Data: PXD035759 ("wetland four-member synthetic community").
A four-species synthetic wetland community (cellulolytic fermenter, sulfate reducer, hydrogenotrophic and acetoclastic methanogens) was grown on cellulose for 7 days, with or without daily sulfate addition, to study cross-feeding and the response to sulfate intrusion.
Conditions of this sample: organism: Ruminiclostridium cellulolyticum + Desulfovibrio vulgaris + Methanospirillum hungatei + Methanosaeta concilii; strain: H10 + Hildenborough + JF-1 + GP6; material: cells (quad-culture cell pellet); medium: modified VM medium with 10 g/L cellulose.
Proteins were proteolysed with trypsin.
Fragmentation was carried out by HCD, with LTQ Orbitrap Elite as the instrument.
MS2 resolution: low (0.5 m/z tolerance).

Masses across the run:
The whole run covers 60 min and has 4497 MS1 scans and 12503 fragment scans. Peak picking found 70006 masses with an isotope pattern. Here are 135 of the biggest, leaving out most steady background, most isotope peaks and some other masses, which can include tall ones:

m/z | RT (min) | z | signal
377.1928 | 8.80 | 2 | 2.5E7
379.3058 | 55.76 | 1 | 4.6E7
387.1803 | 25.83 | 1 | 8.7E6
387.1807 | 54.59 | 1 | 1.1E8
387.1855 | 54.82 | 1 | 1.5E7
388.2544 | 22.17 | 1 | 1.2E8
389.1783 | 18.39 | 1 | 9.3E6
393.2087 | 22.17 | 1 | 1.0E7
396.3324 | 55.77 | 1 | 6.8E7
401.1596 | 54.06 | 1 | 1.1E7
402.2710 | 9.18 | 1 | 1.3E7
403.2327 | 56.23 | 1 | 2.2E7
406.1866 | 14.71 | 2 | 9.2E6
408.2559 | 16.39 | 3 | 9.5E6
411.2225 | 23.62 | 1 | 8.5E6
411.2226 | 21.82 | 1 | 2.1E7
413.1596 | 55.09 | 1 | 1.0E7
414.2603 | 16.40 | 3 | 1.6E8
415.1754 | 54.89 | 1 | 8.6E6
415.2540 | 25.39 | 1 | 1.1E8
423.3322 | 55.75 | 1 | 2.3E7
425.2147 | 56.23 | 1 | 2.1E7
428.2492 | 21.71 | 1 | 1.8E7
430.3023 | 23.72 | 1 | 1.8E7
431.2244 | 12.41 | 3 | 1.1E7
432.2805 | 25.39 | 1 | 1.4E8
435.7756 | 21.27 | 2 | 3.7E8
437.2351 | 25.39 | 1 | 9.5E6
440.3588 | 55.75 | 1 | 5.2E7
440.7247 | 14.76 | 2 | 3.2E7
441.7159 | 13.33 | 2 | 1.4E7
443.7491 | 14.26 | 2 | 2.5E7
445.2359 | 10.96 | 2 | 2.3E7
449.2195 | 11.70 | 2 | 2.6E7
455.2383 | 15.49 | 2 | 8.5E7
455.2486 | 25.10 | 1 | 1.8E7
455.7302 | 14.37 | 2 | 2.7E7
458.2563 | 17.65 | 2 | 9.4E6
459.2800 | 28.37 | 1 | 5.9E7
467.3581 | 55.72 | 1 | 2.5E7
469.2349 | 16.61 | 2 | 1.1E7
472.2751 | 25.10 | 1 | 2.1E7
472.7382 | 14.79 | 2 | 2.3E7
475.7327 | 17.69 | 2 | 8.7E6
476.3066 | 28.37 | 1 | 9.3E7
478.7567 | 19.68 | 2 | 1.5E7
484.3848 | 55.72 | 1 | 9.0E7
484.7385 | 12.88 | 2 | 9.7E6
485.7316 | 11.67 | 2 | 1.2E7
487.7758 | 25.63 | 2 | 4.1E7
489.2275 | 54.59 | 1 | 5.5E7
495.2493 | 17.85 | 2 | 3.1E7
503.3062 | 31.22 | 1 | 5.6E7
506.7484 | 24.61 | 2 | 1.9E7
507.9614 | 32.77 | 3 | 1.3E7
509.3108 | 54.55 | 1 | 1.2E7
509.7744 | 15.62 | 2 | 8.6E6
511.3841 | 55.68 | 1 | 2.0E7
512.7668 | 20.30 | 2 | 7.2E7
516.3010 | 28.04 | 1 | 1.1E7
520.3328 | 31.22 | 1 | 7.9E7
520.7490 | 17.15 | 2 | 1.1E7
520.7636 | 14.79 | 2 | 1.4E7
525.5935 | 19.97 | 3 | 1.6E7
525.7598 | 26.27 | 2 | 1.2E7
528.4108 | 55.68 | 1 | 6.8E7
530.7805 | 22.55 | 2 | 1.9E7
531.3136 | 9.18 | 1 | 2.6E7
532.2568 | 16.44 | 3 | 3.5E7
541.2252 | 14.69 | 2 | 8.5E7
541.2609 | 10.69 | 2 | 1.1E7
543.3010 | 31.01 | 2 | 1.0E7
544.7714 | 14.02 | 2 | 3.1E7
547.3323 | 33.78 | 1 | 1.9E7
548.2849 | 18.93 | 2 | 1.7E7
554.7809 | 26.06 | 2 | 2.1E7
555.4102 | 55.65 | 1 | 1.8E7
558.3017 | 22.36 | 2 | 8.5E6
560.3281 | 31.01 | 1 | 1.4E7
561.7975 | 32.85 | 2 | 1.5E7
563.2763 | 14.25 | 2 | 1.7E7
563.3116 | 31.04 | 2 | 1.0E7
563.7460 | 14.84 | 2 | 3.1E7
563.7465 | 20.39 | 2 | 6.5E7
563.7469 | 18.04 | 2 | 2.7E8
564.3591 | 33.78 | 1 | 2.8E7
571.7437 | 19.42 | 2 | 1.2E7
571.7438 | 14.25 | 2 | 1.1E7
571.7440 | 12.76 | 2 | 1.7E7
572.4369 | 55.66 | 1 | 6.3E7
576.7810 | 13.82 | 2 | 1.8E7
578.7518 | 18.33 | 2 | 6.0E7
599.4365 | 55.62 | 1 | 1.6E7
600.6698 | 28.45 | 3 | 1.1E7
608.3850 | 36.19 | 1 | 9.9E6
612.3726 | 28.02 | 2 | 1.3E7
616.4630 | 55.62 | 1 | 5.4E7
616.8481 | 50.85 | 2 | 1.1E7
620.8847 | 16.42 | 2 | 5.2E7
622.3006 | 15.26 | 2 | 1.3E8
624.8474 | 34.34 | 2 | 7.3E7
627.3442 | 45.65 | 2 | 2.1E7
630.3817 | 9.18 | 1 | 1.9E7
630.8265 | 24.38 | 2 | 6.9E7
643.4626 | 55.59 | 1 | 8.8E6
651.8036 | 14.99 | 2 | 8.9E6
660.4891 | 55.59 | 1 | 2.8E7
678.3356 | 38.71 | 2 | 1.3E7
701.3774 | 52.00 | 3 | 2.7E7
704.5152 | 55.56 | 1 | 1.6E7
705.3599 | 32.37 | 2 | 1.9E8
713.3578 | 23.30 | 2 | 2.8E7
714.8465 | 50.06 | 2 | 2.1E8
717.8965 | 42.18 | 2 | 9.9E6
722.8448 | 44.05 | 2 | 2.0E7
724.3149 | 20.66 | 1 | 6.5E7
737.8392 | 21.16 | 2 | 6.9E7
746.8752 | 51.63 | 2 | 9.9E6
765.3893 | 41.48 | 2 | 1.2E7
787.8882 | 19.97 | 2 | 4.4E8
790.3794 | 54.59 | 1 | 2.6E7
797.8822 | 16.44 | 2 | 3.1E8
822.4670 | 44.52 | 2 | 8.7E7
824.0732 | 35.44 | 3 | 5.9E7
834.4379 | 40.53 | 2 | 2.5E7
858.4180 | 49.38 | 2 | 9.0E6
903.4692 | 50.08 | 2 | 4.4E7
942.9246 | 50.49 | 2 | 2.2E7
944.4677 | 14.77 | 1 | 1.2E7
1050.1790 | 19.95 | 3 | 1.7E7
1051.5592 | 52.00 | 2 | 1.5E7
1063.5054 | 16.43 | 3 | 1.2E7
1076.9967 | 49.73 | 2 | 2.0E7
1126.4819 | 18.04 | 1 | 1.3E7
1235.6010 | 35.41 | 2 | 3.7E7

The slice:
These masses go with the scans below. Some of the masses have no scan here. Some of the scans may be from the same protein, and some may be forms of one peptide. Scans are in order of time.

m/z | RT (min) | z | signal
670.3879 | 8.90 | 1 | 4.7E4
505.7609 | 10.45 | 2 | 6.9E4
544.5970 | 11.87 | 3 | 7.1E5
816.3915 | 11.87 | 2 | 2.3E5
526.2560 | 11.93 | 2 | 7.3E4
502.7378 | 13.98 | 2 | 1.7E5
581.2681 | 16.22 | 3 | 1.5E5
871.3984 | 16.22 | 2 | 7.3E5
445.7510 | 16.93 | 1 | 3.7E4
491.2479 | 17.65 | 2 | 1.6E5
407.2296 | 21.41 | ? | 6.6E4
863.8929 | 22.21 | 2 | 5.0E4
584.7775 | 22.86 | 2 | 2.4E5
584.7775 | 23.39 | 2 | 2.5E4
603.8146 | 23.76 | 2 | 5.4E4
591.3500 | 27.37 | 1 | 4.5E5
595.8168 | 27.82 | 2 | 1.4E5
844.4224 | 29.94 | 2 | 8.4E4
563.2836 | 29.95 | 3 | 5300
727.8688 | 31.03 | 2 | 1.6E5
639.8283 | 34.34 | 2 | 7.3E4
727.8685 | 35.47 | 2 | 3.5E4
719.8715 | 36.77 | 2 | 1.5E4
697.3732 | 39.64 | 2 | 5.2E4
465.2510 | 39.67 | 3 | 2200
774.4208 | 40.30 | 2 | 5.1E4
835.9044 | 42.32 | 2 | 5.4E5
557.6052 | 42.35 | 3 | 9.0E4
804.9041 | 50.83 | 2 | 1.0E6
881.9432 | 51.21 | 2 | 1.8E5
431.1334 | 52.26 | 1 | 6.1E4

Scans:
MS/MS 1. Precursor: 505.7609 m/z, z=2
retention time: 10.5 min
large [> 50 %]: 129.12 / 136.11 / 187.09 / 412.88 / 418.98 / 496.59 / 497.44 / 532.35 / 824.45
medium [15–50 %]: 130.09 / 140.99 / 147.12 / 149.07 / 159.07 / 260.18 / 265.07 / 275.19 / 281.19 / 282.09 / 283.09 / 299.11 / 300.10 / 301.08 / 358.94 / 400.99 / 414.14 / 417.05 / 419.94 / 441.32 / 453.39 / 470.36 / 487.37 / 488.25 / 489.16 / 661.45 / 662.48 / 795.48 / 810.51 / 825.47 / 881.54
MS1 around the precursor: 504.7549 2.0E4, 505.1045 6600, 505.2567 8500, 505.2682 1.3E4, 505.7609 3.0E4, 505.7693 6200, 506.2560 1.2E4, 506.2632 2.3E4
Candidates:
* ADYESAVKK [0.99]
From: cellulase (Ccel_0379, B8I5U7)
Marked peaks: 129.12 -> y1-H2O | 136.11 -> Imm-Y | 147.12 -> y1 | 159.07 -> a2 | 187.09 -> b2 | 275.19 -> y2 | 412.88 -> y7++ | 470.36 -> y8++ | 496.59 -> precursor-H2O++ | 532.35 -> y5 | 661.45 -> y6 | 662.48 -> y6 iso1 | 824.45 -> y7 | 825.47 -> y7 iso1

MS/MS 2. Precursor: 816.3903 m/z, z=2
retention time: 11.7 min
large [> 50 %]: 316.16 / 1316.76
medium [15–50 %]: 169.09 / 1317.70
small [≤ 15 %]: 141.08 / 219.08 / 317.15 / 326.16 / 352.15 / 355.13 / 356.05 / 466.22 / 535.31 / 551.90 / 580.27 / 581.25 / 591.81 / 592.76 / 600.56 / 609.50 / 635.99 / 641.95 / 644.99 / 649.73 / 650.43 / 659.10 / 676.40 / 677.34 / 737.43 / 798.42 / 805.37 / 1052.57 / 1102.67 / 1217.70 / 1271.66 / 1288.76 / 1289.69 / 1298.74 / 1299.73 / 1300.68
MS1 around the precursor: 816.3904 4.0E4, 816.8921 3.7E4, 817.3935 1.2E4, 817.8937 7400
Candidates:
* DVHNNPKPNNSVPAE [0.99]
From: Cell wall hydrolase/autolysin (Ccel_2890, B8I884)
Marked peaks: 219.08 -> y2 | 316.16 -> y3 | 352.15 -> b3 | 466.22 -> b4 | 580.27 -> b5 | 581.25 -> b5 iso1 | 609.50 -> b11++ | 659.10 -> b12++ | 677.34 -> b6 | 805.37 -> b7 | 1052.57 -> y10 | 1102.67 -> a10 | 1217.70 -> b11 | 1298.74 -> b12-H2O | 1299.73 -> b12-H2O iso1 | 1316.76 -> b12 | 1317.70 -> b12 iso1

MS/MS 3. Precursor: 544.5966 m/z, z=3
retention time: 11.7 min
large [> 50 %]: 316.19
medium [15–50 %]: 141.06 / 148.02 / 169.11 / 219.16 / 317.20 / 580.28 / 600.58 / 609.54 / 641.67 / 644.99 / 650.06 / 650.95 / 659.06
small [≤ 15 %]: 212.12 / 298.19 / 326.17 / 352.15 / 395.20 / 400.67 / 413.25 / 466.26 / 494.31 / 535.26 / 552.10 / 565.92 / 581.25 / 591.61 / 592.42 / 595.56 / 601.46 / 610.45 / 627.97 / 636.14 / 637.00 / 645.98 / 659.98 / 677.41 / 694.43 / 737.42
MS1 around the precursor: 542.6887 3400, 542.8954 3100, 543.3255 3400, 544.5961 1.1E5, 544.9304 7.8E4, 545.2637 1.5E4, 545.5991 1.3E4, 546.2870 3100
Same neutral mass as scan 2, in a different charge state and at about the same time. The peaks in common include scan 2's b3, b4, b5, b6, b11++, b12++, y2 and y3.
Candidates:
* DVHNNPKPNNSVPAE [0.99]
From: Cell wall hydrolase/autolysin (Ccel_2890, B8I884)
Marked peaks: 148.02 -> y1 | 219.16 -> y2 | 298.19 -> y3-H2O | 316.19 -> y3 | 352.15 -> b3 | 466.26 -> b4 | 565.92 -> b10++ | 580.28 -> b5 | 581.25 -> b5 iso1 | 600.58 -> b11-H2O++ | 609.54 -> b11++ | 650.06 -> b12-H2O++ | 659.06 -> b12++ | 677.41 -> b6

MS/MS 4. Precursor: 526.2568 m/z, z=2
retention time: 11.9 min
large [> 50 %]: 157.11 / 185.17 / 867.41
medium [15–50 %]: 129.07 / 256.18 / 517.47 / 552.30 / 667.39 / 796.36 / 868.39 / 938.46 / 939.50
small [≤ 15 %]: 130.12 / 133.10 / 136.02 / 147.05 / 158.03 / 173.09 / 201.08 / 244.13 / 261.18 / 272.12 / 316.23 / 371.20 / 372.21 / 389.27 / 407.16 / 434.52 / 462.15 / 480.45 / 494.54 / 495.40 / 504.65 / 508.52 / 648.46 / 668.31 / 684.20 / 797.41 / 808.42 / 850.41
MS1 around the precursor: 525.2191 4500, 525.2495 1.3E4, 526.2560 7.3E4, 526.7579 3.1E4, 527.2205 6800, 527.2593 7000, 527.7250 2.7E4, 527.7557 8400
Candidates:
* LAAEDYQNK [0.99]
From: Cell wall hydrolase/autolysin (Ccel_2890, B8I884)
Marked peaks: 129.07 -> y1-H2O | 136.02 -> Imm-Y | 147.05 -> y1 | 157.11 -> a2 | 185.17 -> b2 | 244.13 -> y2-NH3 | 256.18 -> b3 | 261.18 -> y2 | 371.20 -> y3-H2O | 372.21 -> y3-NH3 | 389.27 -> y3 | 517.47 -> precursor-H2O++ | 552.30 -> y4 | 667.39 -> y5 | 668.31 -> y5 iso1 | 796.36 -> y6 | 797.41 -> y6 iso1 | 850.41 -> y7-NH3 | 867.41 -> y7 | 868.39 -> y7 iso1 | 938.46 -> y8 | 939.50 -> y8 iso1

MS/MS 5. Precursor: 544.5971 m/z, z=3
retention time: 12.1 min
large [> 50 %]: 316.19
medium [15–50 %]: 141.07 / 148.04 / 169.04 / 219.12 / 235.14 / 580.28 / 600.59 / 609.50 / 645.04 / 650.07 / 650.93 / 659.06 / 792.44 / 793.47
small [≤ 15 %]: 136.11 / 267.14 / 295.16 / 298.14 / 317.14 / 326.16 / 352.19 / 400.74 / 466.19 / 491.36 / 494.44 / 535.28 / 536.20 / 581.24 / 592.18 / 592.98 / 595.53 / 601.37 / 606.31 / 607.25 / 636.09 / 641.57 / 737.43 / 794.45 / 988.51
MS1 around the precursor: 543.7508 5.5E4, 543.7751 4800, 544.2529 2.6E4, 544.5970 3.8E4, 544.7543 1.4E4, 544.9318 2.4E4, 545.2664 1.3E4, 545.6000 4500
The same precursor as scan 3 and at about the same time. The peaks in common include scan 3's b3, b4, b5, b11++, b12++, y1, y2 and y3.
Candidates:
* DVHNNPKPNNSVPAE [0.99]
From: Cell wall hydrolase/autolysin (Ccel_2890, B8I884)
Marked peaks: 148.04 -> y1 | 219.12 -> y2 | 298.14 -> y3-H2O | 316.19 -> y3 | 352.19 -> b3 | 466.19 -> b4 | 580.28 -> b5 | 581.24 -> b5 iso1 | 600.59 -> b11-H2O++ | 609.50 -> b11++ | 650.07 -> b12-H2O++ | 659.06 -> b12++

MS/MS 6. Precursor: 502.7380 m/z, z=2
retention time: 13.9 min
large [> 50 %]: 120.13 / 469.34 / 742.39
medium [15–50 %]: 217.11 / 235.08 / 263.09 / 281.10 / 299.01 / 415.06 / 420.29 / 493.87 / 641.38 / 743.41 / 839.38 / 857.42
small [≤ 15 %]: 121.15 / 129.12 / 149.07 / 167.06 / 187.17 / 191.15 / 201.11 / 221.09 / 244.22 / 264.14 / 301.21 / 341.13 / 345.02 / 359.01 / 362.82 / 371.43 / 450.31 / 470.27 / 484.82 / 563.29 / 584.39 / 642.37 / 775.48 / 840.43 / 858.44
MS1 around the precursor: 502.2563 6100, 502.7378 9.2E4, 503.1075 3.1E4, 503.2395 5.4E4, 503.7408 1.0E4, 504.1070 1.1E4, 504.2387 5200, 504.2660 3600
Candidates:
* FDTGDPAGPK [0.99]
From: cellulase (Ccel_2162, B8I471)
Marked peaks: 129.12 -> y1-H2O | 235.08 -> a2 | 244.22 -> y2 | 263.09 -> b2 | 301.21 -> y3 | 362.82 -> y8-H2O++ | 420.29 -> y9-H2O++ | 469.34 -> y5 | 470.27 -> y5 iso1 | 493.87 -> precursor-H2O++ | 584.39 -> y6 | 641.38 -> y7 | 642.37 -> y7 iso1 | 742.39 -> y8 | 743.41 -> y8 iso1 | 839.38 -> y9-H2O | 857.42 -> y9 | 858.44 -> b9

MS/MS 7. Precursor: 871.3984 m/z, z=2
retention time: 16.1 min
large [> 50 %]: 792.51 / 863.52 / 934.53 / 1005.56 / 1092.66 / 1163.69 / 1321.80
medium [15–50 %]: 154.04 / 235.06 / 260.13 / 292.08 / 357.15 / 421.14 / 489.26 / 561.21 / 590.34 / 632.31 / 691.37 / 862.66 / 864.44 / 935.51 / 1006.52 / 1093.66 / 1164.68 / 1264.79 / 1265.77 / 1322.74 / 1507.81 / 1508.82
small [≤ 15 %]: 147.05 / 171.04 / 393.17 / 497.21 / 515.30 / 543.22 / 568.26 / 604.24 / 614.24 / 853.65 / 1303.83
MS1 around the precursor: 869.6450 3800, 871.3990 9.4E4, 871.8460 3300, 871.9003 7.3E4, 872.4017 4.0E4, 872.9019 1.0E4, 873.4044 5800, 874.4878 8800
Candidates:
* SM[Oxidation]GEGTASAAATTTNDIK [0.99]
From: cellulase (Ccel_1655, B8I2L3)
Marked peaks: 147.05 -> y1 | 235.06 -> b2 | 260.13 -> y2 | 292.08 -> b3 | 357.15 -> y3-H2O | 393.17 -> a4 | 421.14 -> b4 | 489.26 -> y4 | 561.21 -> b6-H2O | 590.34 -> y5 | 632.31 -> b7-H2O | 691.37 -> y6 | 792.51 -> y7 | 862.66 -> precursor-H2O++ | 863.52 -> y8 | 864.44 -> y8 iso1 | 934.53 -> y9 | 935.51 -> y9 iso1 | 1005.56 -> y10 | 1006.52 -> y10 iso1 | 1092.66 -> y11 | 1093.66 -> y11 iso1 | 1163.69 -> y12 | 1164.68 -> y12 iso1 | 1264.79 -> y13 | 1265.77 -> y13 iso1 | 1303.83 -> y14-H2O | 1321.80 -> y14 | 1322.74 -> y14 iso1 | 1507.81 -> y16 | 1508.82 -> y16 iso1

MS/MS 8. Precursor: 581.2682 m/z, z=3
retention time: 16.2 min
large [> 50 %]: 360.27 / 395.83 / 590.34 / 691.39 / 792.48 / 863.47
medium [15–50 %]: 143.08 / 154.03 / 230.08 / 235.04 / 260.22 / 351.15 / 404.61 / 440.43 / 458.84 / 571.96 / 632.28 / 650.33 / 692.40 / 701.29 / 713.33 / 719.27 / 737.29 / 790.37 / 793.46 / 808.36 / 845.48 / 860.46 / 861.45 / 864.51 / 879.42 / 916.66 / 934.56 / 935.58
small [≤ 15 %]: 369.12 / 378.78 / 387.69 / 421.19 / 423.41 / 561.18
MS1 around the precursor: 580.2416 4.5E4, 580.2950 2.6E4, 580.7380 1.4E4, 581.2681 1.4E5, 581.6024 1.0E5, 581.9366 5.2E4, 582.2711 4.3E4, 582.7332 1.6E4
The same neutral mass as scan 7, in a different charge state and at about the same time. Recurring here: that scan's b2, b4, y2, y5, y6, y7, y8 and y9.
Candidates:
* SM[Oxidation]GEGTASAAATTTNDIK [0.99]
From: cellulase (Ccel_1655, B8I2L3)
Marked peaks: 235.04 -> b2 | 260.22 -> y2 | 395.83 -> b9-H2O++ | 404.61 -> b9++ | 421.19 -> b4 | 440.43 -> b10++ | 458.84 -> y9-H2O++ | 561.18 -> b6-H2O | 590.34 -> y5 | 632.28 -> b7-H2O | 650.33 -> b7 | 691.39 -> y6 | 692.40 -> y6 iso1 | 719.27 -> b8-H2O | 737.29 -> b8 | 790.37 -> b9-H2O | 792.48 -> y7 | 793.46 -> y7 iso1 | 808.36 -> b9 | 845.48 -> y8-H2O | 863.47 -> y8 | 864.51 -> y8 iso1 | 879.42 -> b10 | 934.56 -> y9 | 935.58 -> y9 iso1

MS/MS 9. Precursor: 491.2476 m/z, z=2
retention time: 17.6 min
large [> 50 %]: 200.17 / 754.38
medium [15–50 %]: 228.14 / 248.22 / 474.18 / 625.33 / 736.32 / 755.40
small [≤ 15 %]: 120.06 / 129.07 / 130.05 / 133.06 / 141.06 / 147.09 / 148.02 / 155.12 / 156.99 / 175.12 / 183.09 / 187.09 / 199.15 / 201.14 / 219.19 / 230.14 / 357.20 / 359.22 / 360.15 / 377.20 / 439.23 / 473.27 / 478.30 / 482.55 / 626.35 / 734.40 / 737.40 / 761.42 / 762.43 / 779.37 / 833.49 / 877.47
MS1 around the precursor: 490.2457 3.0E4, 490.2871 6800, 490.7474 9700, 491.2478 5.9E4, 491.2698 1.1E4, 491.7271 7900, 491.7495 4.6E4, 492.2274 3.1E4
Candidates:
* NIEFTQ[Deamidated]TK [0.99]
From: Platelet-activating factor acetylhydrolase plasma/intracellular isoform II (Ccel_2227, B8I4R5)
Marked peaks: 120.06 -> Imm-F | 129.07 -> y1-H2O | 147.09 -> y1 | 200.17 -> a2 | 228.14 -> b2 | 230.14 -> y2-H2O | 248.22 -> y2 | 357.20 -> b3 | 359.22 -> y3-H2O | 377.20 -> y3 | 478.30 -> y4 | 625.33 -> y5 | 626.35 -> y5 iso1 | 734.40 -> b6 | 736.32 -> y6-H2O | 754.38 -> y6 | 755.40 -> y6 iso1

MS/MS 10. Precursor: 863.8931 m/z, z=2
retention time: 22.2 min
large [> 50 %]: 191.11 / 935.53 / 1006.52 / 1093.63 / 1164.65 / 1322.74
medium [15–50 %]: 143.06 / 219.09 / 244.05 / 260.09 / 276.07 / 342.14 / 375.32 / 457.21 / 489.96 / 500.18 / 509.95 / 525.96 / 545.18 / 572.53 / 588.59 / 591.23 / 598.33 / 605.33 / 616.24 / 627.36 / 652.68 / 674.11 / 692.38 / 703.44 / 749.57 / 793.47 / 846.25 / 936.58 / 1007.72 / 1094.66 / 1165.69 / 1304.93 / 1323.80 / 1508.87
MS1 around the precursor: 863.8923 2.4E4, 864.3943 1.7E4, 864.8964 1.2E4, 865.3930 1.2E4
Candidates:
* SMGEGTASAAATTTN[Deamidated]DIK [0.98]
From: cellulase (Ccel_1655, B8I2L3)
Marked peaks: 191.11 -> a2 | 219.09 -> b2 | 260.09 -> y2 | 276.07 -> b3 | 375.32 -> y3 | 545.18 -> b6-H2O | 591.23 -> y5 | 616.24 -> b7-H2O | 692.38 -> y6 | 703.44 -> b8-H2O | 793.47 -> y7 | 935.53 -> y9 | 936.58 -> y9 iso1 | 1006.52 -> y10 | 1007.72 -> y10 iso1 | 1093.63 -> y11 | 1094.66 -> y11 iso1 | 1164.65 -> y12 | 1165.69 -> y12 iso1 | 1322.74 -> y14 | 1323.80 -> y14 iso1 | 1508.87 -> y16

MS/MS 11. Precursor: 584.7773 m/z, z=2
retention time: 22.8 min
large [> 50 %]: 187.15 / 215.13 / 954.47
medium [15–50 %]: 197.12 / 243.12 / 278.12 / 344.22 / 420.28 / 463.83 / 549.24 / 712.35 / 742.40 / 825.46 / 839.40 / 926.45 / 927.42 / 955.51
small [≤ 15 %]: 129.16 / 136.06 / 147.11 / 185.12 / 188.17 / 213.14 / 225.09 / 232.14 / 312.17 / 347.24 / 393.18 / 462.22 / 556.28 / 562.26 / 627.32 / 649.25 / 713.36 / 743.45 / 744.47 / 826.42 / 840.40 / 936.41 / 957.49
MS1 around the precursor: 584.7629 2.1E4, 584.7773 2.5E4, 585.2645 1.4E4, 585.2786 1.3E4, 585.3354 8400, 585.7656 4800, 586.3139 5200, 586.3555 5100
Candidates:
* TIELYSDDGR [0.99]
From: Probable chemoreceptor glutamine deamidase CheD (cheD, B8I3M7)
Marked peaks: 136.06 -> Imm-Y | 187.15 -> a2 | 197.12 -> b2-H2O | 215.13 -> b2 | 232.14 -> y2 | 344.22 -> b3 | 347.24 -> y3 | 462.22 -> y4 | 549.24 -> y5 | 712.35 -> y6 | 713.36 -> y6 iso1 | 825.46 -> y7 | 826.42 -> y7 iso1 | 936.41 -> y8-H2O | 954.47 -> y8 | 955.51 -> y8 iso1

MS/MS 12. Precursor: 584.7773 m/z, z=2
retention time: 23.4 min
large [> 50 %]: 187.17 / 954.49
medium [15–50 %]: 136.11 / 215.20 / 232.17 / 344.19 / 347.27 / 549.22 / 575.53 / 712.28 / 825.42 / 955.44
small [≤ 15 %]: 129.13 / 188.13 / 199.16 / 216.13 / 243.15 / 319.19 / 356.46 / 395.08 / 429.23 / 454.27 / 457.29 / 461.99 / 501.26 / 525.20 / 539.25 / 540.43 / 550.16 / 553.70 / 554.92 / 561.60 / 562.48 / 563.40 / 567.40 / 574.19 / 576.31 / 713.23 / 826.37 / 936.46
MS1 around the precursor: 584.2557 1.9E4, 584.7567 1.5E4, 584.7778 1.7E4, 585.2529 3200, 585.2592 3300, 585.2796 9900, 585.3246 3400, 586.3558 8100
The same precursor as scan 11. The peaks in common include scan 11's b2, b3, y2, y3, y5, y6, y7 and y8.
Candidates:
* TIELYSDDGR [0.99]
From: Probable chemoreceptor glutamine deamidase CheD (cheD, B8I3M7)
Marked peaks: 136.11 -> Imm-Y | 187.17 -> a2 | 215.20 -> b2 | 232.17 -> y2 | 344.19 -> b3 | 347.27 -> y3 | 429.23 -> a4 | 457.29 -> b4 | 549.22 -> y5 | 550.16 -> y5 iso1 | 712.28 -> y6 | 713.23 -> y6 iso1 | 825.42 -> y7 | 826.37 -> y7 iso1 | 936.46 -> y8-H2O | 954.49 -> y8 | 955.44 -> y8 iso1

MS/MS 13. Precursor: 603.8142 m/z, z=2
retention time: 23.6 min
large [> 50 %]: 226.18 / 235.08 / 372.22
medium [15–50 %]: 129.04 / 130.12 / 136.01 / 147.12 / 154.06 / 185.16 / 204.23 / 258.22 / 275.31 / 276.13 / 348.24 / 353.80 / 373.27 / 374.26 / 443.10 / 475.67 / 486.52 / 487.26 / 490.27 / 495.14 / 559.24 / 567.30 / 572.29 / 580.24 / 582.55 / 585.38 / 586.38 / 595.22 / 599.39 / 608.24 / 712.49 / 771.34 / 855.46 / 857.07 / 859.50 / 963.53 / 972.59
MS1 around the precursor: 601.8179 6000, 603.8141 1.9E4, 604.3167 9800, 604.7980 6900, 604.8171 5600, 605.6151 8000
Candidates:
* SM[Oxidation]IM[Oxidation]ILNPKQ [0.99]
From: Translation initiation factor IF-3 (infC, B8I0U0)
Marked peaks: 129.04 -> y1-H2O | 147.12 -> y1 | 235.08 -> b2 | 258.22 -> y2-NH3 | 275.31 -> y2 | 348.24 -> b3 | 372.22 -> y3 | 373.27 -> y3 iso1 | 495.14 -> b4 | 599.39 -> y5 | 608.24 -> b5 | 712.49 -> y6 | 859.50 -> y7 | 972.59 -> y8

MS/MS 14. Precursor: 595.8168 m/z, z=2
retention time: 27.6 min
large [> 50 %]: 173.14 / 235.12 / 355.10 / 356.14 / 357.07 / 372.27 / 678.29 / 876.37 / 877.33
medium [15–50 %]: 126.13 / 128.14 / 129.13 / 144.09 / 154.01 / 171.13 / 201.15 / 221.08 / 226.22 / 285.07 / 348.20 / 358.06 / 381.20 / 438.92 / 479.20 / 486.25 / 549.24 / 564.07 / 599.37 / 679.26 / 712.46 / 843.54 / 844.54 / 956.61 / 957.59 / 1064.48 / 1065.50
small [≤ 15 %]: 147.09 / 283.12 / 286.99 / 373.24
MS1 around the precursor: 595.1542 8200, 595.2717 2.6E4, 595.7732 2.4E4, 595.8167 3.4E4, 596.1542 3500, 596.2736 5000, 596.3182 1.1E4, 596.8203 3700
Against scan 13, this peptide measures about 15.99 Da lighter. The peaks in common include scan 13's b2, b3, y1, y3, y5 and y6. Moved by the same mass: that scan's b4 to 479.20, y7 to 843.54, y8 to 956.61.
Candidates:
* SM[Oxidation]IMILNPKQ [0.99]
From: Translation initiation factor IF-3 (infC, B8I0U0)
Marked peaks: 129.13 -> y1-H2O | 147.09 -> y1 | 235.12 -> b2 | 348.20 -> b3 | 357.07 -> y6++ | 372.27 -> y3 | 373.24 -> y3 iso1 | 479.20 -> b4 | 486.25 -> y4 | 599.37 -> y5 | 712.46 -> y6 | 843.54 -> y7 | 844.54 -> y7 iso1 | 956.61 -> y8 | 957.59 -> y8 iso1

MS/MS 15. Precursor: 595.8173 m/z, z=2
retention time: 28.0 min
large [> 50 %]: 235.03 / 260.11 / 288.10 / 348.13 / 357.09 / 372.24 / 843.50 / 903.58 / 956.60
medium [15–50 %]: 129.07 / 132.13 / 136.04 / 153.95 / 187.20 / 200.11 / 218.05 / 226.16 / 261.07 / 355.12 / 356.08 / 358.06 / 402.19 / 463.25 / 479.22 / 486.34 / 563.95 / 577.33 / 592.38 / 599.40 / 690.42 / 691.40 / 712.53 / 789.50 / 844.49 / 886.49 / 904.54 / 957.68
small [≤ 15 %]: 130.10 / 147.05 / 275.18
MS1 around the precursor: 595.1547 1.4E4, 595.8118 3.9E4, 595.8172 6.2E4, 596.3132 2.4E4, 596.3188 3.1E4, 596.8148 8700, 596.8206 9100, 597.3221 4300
The same precursor as scan 14 and at about the same time. The peaks in common include scan 14's y1, y3, y4, y5, y6, y6++, y7 and y8.
Candidates:
* SM[Oxidation]IMILNPKQ [0.99]
From: Translation initiation factor IF-3 (infC, B8I0U0)
Marked peaks: 129.07 -> y1-H2O | 147.05 -> y1 | 218.05 -> b2-NH3 | 235.03 -> b2 | 275.18 -> y2 | 348.13 -> b3 | 357.09 -> y6++ | 372.24 -> y3 | 479.22 -> b4 | 486.34 -> y4 | 592.38 -> b5 | 599.40 -> y5 | 712.53 -> y6 | 843.50 -> y7 | 844.49 -> y7 iso1 | 956.60 -> y8 | 957.68 -> y8 iso1

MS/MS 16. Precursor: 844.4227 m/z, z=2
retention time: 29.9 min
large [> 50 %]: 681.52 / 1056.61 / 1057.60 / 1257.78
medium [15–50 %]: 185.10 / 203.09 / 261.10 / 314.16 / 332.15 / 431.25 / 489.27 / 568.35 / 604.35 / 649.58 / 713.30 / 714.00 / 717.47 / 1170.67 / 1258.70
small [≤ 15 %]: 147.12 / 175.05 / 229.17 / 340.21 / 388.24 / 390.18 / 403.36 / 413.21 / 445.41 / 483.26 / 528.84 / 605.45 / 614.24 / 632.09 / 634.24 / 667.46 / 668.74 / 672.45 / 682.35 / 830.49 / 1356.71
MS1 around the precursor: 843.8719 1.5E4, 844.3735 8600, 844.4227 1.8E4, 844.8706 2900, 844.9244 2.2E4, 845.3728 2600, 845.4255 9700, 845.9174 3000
Candidates:
* TTEVSNPELIDVENK [0.99]
From: ParB-like partition protein (Ccel_0008, B8I3R9)
Marked peaks: 147.12 -> y1 | 175.05 -> a2 | 185.10 -> b2-H2O | 203.09 -> b2 | 261.10 -> y2 | 314.16 -> b3-H2O | 332.15 -> b3 | 390.18 -> y3 | 403.36 -> a4 | 413.21 -> b4-H2O | 431.25 -> b4 | 489.27 -> y4 | 528.84 -> y9++ | 604.35 -> y5 | 605.45 -> y5 iso1 | 614.24 -> b6-H2O | 717.47 -> y6 | 830.49 -> y7 | 1056.61 -> y9 | 1057.60 -> y9 iso1 | 1170.67 -> y10 | 1257.78 -> y11 | 1258.70 -> y11 iso1 | 1356.71 -> y12

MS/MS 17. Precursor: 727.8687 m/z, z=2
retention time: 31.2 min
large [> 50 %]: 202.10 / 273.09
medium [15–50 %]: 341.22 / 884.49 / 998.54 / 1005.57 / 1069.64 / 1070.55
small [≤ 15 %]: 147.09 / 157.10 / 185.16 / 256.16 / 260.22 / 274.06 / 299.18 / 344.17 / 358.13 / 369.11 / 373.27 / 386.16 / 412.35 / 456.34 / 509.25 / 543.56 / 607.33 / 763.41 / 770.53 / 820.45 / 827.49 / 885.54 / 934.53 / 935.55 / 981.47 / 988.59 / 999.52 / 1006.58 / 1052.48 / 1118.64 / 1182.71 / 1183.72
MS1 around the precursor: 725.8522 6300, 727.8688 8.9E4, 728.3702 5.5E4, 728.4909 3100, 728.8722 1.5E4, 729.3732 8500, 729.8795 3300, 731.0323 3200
Candidates:
* SNAIANGGYSM[Oxidation]LIK [0.99]
From: Platelet-activating factor acetylhydrolase plasma/intracellular isoform II (Ccel_2227, B8I4R5)
Marked peaks: 147.09 -> y1 | 185.16 -> b2-NH3 | 202.10 -> b2 | 256.16 -> b3-NH3 | 260.22 -> y2 | 273.09 -> b3 | 358.13 -> a4 | 369.11 -> b4-NH3 | 373.27 -> y3 | 386.16 -> b4 | 607.33 -> y5 | 770.53 -> y6 | 820.45 -> a9 | 827.49 -> y7 | 884.49 -> y8 | 885.54 -> y8 iso1 | 981.47 -> y9-NH3 | 998.54 -> y9 | 999.52 -> y9 iso1 | 1052.48 -> y10-NH3 | 1069.64 -> y10 | 1070.55 -> y10 iso1 | 1182.71 -> y11 | 1183.72 -> y11 iso1

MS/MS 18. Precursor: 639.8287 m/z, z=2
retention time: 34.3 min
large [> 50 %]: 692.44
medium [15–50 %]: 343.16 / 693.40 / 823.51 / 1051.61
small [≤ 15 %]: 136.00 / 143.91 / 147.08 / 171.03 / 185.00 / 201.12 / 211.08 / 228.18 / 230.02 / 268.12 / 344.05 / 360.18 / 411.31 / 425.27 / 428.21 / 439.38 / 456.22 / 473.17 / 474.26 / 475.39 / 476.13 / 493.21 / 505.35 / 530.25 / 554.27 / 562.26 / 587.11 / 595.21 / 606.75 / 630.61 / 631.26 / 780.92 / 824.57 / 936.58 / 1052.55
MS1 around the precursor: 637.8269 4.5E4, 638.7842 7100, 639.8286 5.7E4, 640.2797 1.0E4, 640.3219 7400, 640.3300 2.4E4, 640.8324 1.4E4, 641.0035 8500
Candidates:
* LNDLMPAVYSR [0.99]
From: cellulase (Ccel_2162, B8I471)
Marked peaks: 136.00 -> Imm-Y | 211.08 -> b2-NH3 | 228.18 -> b2 | 343.16 -> b3 | 425.27 -> y3 | 428.21 -> a4 | 439.38 -> b4-NH3 | 456.22 -> b4 | 692.44 -> y6 | 693.40 -> y6 iso1 | 823.51 -> y7 | 824.57 -> y7 iso1 | 936.58 -> y8 | 1051.61 -> y9 | 1052.55 -> y9 iso1

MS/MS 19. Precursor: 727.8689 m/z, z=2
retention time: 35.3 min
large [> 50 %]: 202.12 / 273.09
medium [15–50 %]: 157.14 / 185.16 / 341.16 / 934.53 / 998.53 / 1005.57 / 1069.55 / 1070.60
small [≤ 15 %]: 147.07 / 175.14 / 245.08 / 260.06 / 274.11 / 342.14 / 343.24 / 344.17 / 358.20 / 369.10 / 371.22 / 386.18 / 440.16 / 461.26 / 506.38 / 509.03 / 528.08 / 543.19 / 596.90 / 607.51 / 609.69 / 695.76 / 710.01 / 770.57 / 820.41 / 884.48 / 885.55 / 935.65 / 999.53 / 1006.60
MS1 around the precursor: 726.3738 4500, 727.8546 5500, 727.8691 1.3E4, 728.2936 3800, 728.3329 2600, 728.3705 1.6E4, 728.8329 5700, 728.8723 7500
Same precursor as scan 17, but 4 min later. The peaks in common include scan 17's b3, b4, y1, y5, y6, y8, y9 and y10.
Candidates:
* SNAIANGGYSM[Oxidation]LIK [0.99]
From: Platelet-activating factor acetylhydrolase plasma/intracellular isoform II (Ccel_2227, B8I4R5)
Marked peaks: 147.07 -> y1 | 185.16 -> b2-NH3 | 202.12 -> b2 | 245.08 -> a3 | 273.09 -> b3 | 358.20 -> a4 | 386.18 -> b4 | 440.16 -> b5-NH3 | 607.51 -> y5 | 770.57 -> y6 | 820.41 -> a9 | 884.48 -> y8 | 885.55 -> y8 iso1 | 998.53 -> y9 | 999.53 -> y9 iso1 | 1069.55 -> y10 | 1070.60 -> y10 iso1

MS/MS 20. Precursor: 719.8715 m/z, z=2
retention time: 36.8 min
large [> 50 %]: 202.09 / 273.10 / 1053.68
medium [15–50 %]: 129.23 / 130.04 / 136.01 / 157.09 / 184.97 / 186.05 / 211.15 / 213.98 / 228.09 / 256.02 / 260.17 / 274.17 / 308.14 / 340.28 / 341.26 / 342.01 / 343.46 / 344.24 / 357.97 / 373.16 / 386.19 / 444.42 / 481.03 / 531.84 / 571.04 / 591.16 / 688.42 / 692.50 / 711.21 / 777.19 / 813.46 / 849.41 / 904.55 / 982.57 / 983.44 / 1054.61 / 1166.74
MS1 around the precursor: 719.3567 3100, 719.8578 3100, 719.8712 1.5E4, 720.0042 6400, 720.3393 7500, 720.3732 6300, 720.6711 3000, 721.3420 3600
Against scan 17, this peptide measures about 15.99 Da lighter. The peaks in common include that scan's b2, b3, b4, y2 and y3. Shifted by that mass: that scan's y5 to 591.16, y9 to 982.57, y10 to 1053.68, y11 to 1166.74.
Candidates:
* SNAIANGGYSMLIK [0.99]
From: Platelet-activating factor acetylhydrolase plasma/intracellular isoform II (Ccel_2227, B8I4R5)
Marked peaks: 129.23 -> y1-H2O | 130.04 -> y1-NH3 | 136.01 -> Imm-Y | 184.97 -> b2-NH3 | 202.09 -> b2 | 256.02 -> b3-NH3 | 260.17 -> y2 | 273.10 -> b3 | 373.16 -> y3 | 386.19 -> b4 | 571.04 -> b6 | 591.16 -> y5 | 711.21 -> precursor-H2O++ | 982.57 -> y9 | 983.44 -> y9 iso1 | 1053.68 -> y10 | 1054.61 -> y10 iso1 | 1166.74 -> y11

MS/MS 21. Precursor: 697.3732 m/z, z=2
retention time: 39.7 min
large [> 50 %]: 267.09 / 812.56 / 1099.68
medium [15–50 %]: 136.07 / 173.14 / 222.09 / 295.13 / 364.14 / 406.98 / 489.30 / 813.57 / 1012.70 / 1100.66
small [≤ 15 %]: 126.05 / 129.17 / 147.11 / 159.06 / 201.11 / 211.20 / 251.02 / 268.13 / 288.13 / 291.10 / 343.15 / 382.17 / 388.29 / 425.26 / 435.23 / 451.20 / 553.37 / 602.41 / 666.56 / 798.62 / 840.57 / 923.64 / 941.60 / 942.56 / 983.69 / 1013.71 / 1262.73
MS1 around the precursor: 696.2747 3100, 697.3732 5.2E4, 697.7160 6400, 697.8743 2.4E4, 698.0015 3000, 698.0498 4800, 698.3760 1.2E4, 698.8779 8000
Candidates:
* MYSAEPLITGAIK [0.99]
From: Uncharacterized protein (Ccel_0297, B8I5A4)
Marked peaks: 129.17 -> y1-H2O | 136.07 -> Imm-Y | 147.11 -> y1 | 267.09 -> a2 | 295.13 -> b2 | 364.14 -> b3-H2O | 382.17 -> b3 | 388.29 -> y4 | 406.98 -> y8++ | 425.26 -> a4 | 435.23 -> b4-H2O | 489.30 -> y5 | 602.41 -> y6 | 812.56 -> y8 | 813.57 -> y8 iso1 | 923.64 -> y9-H2O | 941.60 -> y9 | 942.56 -> y9 iso1 | 1012.70 -> y10 | 1013.71 -> y10 iso1 | 1099.68 -> y11 | 1100.66 -> y11 iso1 | 1262.73 -> y12

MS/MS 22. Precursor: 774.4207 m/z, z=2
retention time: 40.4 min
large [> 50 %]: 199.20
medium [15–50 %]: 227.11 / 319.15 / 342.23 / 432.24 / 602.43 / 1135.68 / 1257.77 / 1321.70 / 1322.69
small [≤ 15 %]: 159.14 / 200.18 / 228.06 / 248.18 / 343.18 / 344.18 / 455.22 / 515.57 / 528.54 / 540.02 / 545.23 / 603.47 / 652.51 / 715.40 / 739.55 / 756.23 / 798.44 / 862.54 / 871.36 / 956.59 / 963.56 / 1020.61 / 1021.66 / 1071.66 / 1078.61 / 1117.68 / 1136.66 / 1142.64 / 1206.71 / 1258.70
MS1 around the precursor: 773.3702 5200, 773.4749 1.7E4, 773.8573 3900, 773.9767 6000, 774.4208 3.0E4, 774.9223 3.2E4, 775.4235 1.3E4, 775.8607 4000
Candidates:
* LIDADGTM[Oxidation]IGILATK [0.99]
From: Translation initiation factor IF-3 (infC, B8I0U0)
Marked peaks: 199.20 -> a2 | 227.11 -> b2 | 248.18 -> y2 | 319.15 -> y3 | 342.23 -> b3 | 432.24 -> y4 | 545.23 -> y5 | 602.43 -> y6 | 603.47 -> y6 iso1 | 652.51 -> y13-H2O++ | 715.40 -> y7 | 862.54 -> y8 | 963.56 -> y9 | 1020.61 -> y10 | 1021.66 -> y10 iso1 | 1117.68 -> y11-H2O | 1135.68 -> y11 | 1136.66 -> y11 iso1 | 1206.71 -> y12 | 1321.70 -> y13 | 1322.69 -> y13 iso1

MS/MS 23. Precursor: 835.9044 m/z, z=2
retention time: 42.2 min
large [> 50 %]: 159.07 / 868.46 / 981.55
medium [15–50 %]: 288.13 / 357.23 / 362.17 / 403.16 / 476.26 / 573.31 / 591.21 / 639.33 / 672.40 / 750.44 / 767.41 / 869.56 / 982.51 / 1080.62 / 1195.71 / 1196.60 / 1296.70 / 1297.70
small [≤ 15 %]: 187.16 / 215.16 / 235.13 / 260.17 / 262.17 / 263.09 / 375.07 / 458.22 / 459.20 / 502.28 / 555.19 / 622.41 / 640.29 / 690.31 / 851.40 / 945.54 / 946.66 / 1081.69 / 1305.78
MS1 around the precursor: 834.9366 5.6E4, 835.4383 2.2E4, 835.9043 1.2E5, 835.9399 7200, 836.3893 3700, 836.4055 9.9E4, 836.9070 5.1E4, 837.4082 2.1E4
Candidates:
* STWTDVITQYNGTGK [0.99]
From: cellulase (Ccel_0379, B8I5U7)
Marked peaks: 159.07 -> Imm-W | 187.16 -> y2-NH3 | 288.13 -> y3-NH3 | 357.23 -> b3-H2O | 362.17 -> y4 | 375.07 -> b3 | 458.22 -> b4-H2O | 476.26 -> b4 or y5 | 573.31 -> b5-H2O | 591.21 -> b5 | 622.41 -> y6-NH3 | 639.33 -> y6 | 640.29 -> y6 iso1 | 672.40 -> b6-H2O | 690.31 -> b6 | 750.44 -> y7-NH3 | 767.41 -> y7 | 851.40 -> y8-NH3 | 868.46 -> y8 | 869.56 -> y8 iso1 | 981.55 -> y9 | 982.51 -> y9 iso1 | 1080.62 -> y10 | 1081.69 -> y10 iso1 | 1195.71 -> y11 | 1196.60 -> y11 iso1 | 1296.70 -> y12 | 1297.70 -> y12 iso1

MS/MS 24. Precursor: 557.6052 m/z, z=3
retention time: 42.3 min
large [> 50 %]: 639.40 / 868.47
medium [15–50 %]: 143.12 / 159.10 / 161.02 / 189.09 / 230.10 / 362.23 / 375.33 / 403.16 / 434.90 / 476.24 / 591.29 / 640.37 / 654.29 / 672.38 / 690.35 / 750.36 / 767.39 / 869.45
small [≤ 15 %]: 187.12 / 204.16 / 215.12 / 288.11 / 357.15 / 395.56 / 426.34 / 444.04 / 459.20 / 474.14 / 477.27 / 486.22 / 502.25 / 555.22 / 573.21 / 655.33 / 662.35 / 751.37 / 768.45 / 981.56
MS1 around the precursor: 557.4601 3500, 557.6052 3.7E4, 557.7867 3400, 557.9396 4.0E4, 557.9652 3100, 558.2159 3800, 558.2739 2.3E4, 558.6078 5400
The same neutral mass as scan 23, in a different charge state and at about the same time. The peaks in common include that scan's b5, b6, y4, y6, y7, y8 and y9.
Candidates:
* STWTDVITQYNGTGK [0.99]
From: cellulase (Ccel_0379, B8I5U7)
Marked peaks: 159.10 -> Imm-W | 187.12 -> y2-NH3 | 189.09 -> b2 | 204.16 -> y2 | 357.15 -> b3-H2O | 362.23 -> y4 | 375.33 -> b3 or y7-H2O++ | 434.90 -> y8++ | 459.20 -> y5-NH3 or b4-NH3 | 476.24 -> y5 or b4 | 573.21 -> b5-H2O | 591.29 -> b5 | 639.40 -> y6 | 640.37 -> y6 iso1 | 662.35 -> a6 | 672.38 -> b6-H2O | 690.35 -> b6 | 750.36 -> y7-NH3 | 751.37 -> y7-NH3 iso1 | 767.39 -> y7 | 768.45 -> y7 iso1 | 868.47 -> y8 | 869.45 -> y8 iso1 | 981.56 -> y9

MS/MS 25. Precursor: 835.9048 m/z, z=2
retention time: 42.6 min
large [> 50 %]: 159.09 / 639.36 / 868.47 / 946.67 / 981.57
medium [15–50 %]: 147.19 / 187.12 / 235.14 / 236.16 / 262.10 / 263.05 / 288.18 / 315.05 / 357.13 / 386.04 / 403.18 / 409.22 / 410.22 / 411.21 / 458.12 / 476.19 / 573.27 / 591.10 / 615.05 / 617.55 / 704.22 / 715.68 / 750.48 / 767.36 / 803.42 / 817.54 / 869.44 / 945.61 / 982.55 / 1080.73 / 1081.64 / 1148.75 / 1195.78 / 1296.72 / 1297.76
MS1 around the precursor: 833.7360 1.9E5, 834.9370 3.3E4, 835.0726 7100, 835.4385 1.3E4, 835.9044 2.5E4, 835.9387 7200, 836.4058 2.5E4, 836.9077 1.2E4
Same precursor as scan 23 and at about the same time. Shared peaks include that scan's b5, y6, y7, y8, y9, y10, y11 and y12.
Candidates:
* STWTDVITQYNGTGK [0.99]
From: cellulase (Ccel_0379, B8I5U7)
Marked peaks: 147.19 -> y1 | 159.09 -> Imm-W | 187.12 -> y2-NH3 | 288.18 -> y3-NH3 | 357.13 -> b3-H2O | 458.12 -> b4-H2O | 476.19 -> b4 or y5 | 573.27 -> b5-H2O | 591.10 -> b5 | 639.36 -> y6 | 750.48 -> y7-NH3 | 767.36 -> y7 | 803.42 -> b7 | 868.47 -> y8 | 869.44 -> y8 iso1 | 981.57 -> y9 | 982.55 -> y9 iso1 | 1080.73 -> y10 | 1081.64 -> y10 iso1 | 1195.78 -> y11 | 1296.72 -> y12

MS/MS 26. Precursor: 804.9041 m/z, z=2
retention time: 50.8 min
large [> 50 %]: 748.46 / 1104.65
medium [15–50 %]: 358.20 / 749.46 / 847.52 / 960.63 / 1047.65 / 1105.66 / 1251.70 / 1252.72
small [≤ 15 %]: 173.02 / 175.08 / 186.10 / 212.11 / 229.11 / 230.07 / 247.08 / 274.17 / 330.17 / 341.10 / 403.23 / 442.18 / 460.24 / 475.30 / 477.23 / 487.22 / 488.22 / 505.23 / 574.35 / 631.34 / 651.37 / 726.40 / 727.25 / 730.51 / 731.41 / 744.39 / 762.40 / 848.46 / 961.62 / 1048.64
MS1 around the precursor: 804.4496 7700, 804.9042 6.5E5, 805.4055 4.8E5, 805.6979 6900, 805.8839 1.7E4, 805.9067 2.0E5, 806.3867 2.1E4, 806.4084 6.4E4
Candidates:
* N[Deamidated]GGQFGSLVPTFEVR [0.95]
From: cellulase (Ccel_1655, B8I2L3)
Marked peaks: 173.02 -> b2 | 175.08 -> y1 | 212.11 -> b3-H2O | 230.07 -> b3 | 274.17 -> y2 | 330.17 -> a4 | 341.10 -> b4-NH3 | 358.20 -> b4 | 403.23 -> y3 | 477.23 -> a5 | 487.22 -> b5-H2O | 488.22 -> b5-NH3 | 505.23 -> b5 | 631.34 -> b7-H2O | 651.37 -> y5 | 730.51 -> y6-H2O | 731.41 -> y6-NH3 | 744.39 -> b8-H2O | 748.46 -> y6 | 749.46 -> y6 iso1 | 762.40 -> b8 | 847.52 -> y7 | 848.46 -> y7 iso1 | 960.63 -> y8 | 961.62 -> y8 iso1 | 1047.65 -> y9 | 1048.64 -> y9 iso1 | 1104.65 -> y10 | 1105.66 -> y10 iso1 | 1251.70 -> y11 | 1252.72 -> y11 iso1

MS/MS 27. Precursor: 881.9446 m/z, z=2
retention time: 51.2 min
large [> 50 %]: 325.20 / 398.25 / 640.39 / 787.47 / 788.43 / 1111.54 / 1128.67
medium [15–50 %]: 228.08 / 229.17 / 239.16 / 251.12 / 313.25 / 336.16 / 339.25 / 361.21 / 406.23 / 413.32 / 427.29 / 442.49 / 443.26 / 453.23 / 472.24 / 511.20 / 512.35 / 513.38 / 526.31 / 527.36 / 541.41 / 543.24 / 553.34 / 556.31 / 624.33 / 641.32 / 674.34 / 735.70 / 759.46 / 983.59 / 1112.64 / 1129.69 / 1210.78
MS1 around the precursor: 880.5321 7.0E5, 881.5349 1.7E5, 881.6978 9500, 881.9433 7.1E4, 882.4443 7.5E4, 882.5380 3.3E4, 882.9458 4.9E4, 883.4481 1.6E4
Candidates:
* IHFIEFPVQVEANGY [0.99]
From: cellulase (Ccel_2162, B8I471)
Marked peaks: 239.16 -> y2 | 251.12 -> b2 | 336.16 -> y3-NH3 | 398.25 -> b3 | 406.23 -> y4-H2O | 511.20 -> b4 | 553.34 -> y5 | 556.31 -> b9++ | 640.39 -> b5 | 759.46 -> a6 | 787.47 -> b6 | 788.43 -> b6 iso1 | 983.59 -> b8 | 1111.54 -> b9 | 1112.64 -> b9 iso1 | 1210.78 -> b10

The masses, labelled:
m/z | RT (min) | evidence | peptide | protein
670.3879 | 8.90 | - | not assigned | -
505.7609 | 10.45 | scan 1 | ADYESAVKK | cellulase (B8I5U7)
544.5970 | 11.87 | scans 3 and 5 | DVHNNPKPNNSVPAE | Cell wall hydrolase/autolysin (B8I884)
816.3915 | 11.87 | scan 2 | DVHNNPKPNNSVPAE | Cell wall hydrolase/autolysin (B8I884)
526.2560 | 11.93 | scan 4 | LAAEDYQNK | Cell wall hydrolase/autolysin (B8I884)
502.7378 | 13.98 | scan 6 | FDTGDPAGPK | cellulase (B8I471)
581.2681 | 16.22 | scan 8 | SM[Oxidation]GEGTASAAATTTNDIK | cellulase (B8I2L3)
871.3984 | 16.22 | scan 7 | SM[Oxidation]GEGTASAAATTTNDIK | cellulase (B8I2L3)
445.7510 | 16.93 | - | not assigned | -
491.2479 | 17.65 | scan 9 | NIEFTQ[Deamidated]TK | Platelet-activating factor acetylhydrolase plasma/intracellular isoform II (B8I4R5)
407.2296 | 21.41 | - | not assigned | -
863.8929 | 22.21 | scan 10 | SMGEGTASAAATTTN[Deamidated]DIK | cellulase (B8I2L3)
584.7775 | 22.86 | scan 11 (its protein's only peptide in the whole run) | TIELYSDDGR | cheD (rests on one peptide)
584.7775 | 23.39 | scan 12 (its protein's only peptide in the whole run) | TIELYSDDGR | cheD (rests on one peptide)
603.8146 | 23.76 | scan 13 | SM[Oxidation]IM[Oxidation]ILNPKQ | infC
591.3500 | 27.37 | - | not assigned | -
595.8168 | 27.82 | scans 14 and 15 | SM[Oxidation]IMILNPKQ | infC
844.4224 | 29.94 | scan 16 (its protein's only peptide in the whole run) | TTEVSNPELIDVENK | ParB-like partition protein (B8I3R9) (rests on one peptide)
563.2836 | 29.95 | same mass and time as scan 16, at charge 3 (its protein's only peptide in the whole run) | TTEVSNPELIDVENK | ParB-like partition protein (B8I3R9) (rests on one peptide)
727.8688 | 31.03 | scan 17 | SNAIANGGYSM[Oxidation]LIK | Platelet-activating factor acetylhydrolase plasma/intracellular isoform II (B8I4R5)
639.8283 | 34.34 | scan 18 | LNDLMPAVYSR | cellulase (B8I471)
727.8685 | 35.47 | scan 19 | SNAIANGGYSM[Oxidation]LIK | Platelet-activating factor acetylhydrolase plasma/intracellular isoform II (B8I4R5)
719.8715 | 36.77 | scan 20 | SNAIANGGYSMLIK | Platelet-activating factor acetylhydrolase plasma/intracellular isoform II (B8I4R5)
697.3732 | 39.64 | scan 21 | MYSAEPLITGAIK | Uncharacterized protein (B8I5A4)
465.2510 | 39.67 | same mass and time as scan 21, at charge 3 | MYSAEPLITGAIK | Uncharacterized protein (B8I5A4)
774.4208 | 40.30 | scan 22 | LIDADGTM[Oxidation]IGILATK | infC
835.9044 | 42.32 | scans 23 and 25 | STWTDVITQYNGTGK | cellulase (B8I5U7)
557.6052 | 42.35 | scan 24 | STWTDVITQYNGTGK | cellulase (B8I5U7)
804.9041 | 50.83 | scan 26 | N[Deamidated]GGQFGSLVPTFEVR | cellulase (B8I2L3)
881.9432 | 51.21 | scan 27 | IHFIEFPVQVEANGY | cellulase (B8I471)
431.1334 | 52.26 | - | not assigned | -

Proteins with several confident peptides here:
- Scans 1, 23, 24 and 25: 2 peptides of cellulase (Ccel_0379, B8I5U7). These scans cover residues 161-169 and 418-432 of its 732 residues.
- Scans 2, 3, 4 and 5: 2 peptides of Cell wall hydrolase/autolysin (Ccel_2890, B8I884). These scans cover residues 224-232 and 248-262 of its 262 residues.
- Scans 6, 18 and 27: 3 peptides of cellulase (Ccel_2162, B8I471). These scans cover residues 118-127, 290-300 and 394-408 of its 436 residues.
- Scans 7, 8, 10 and 26: 2 peptides of cellulase (Ccel_1655, B8I2L3). These scans cover residues 33-50 and 387-401 of its 435 residues.
- Scans 9, 17, 19 and 20: 2 peptides of Platelet-activating factor acetylhydrolase plasma/intracellular isoform II (Ccel_2227, B8I4R5). These scans cover residues 406-419 and 479-486 of its 488 residues.
- Scans 13, 14, 15 and 22: 2 peptides of Translation initiation factor IF-3 (infC, B8I0U0). These scans cover residues 13-27 and 155-164 of its 164 residues.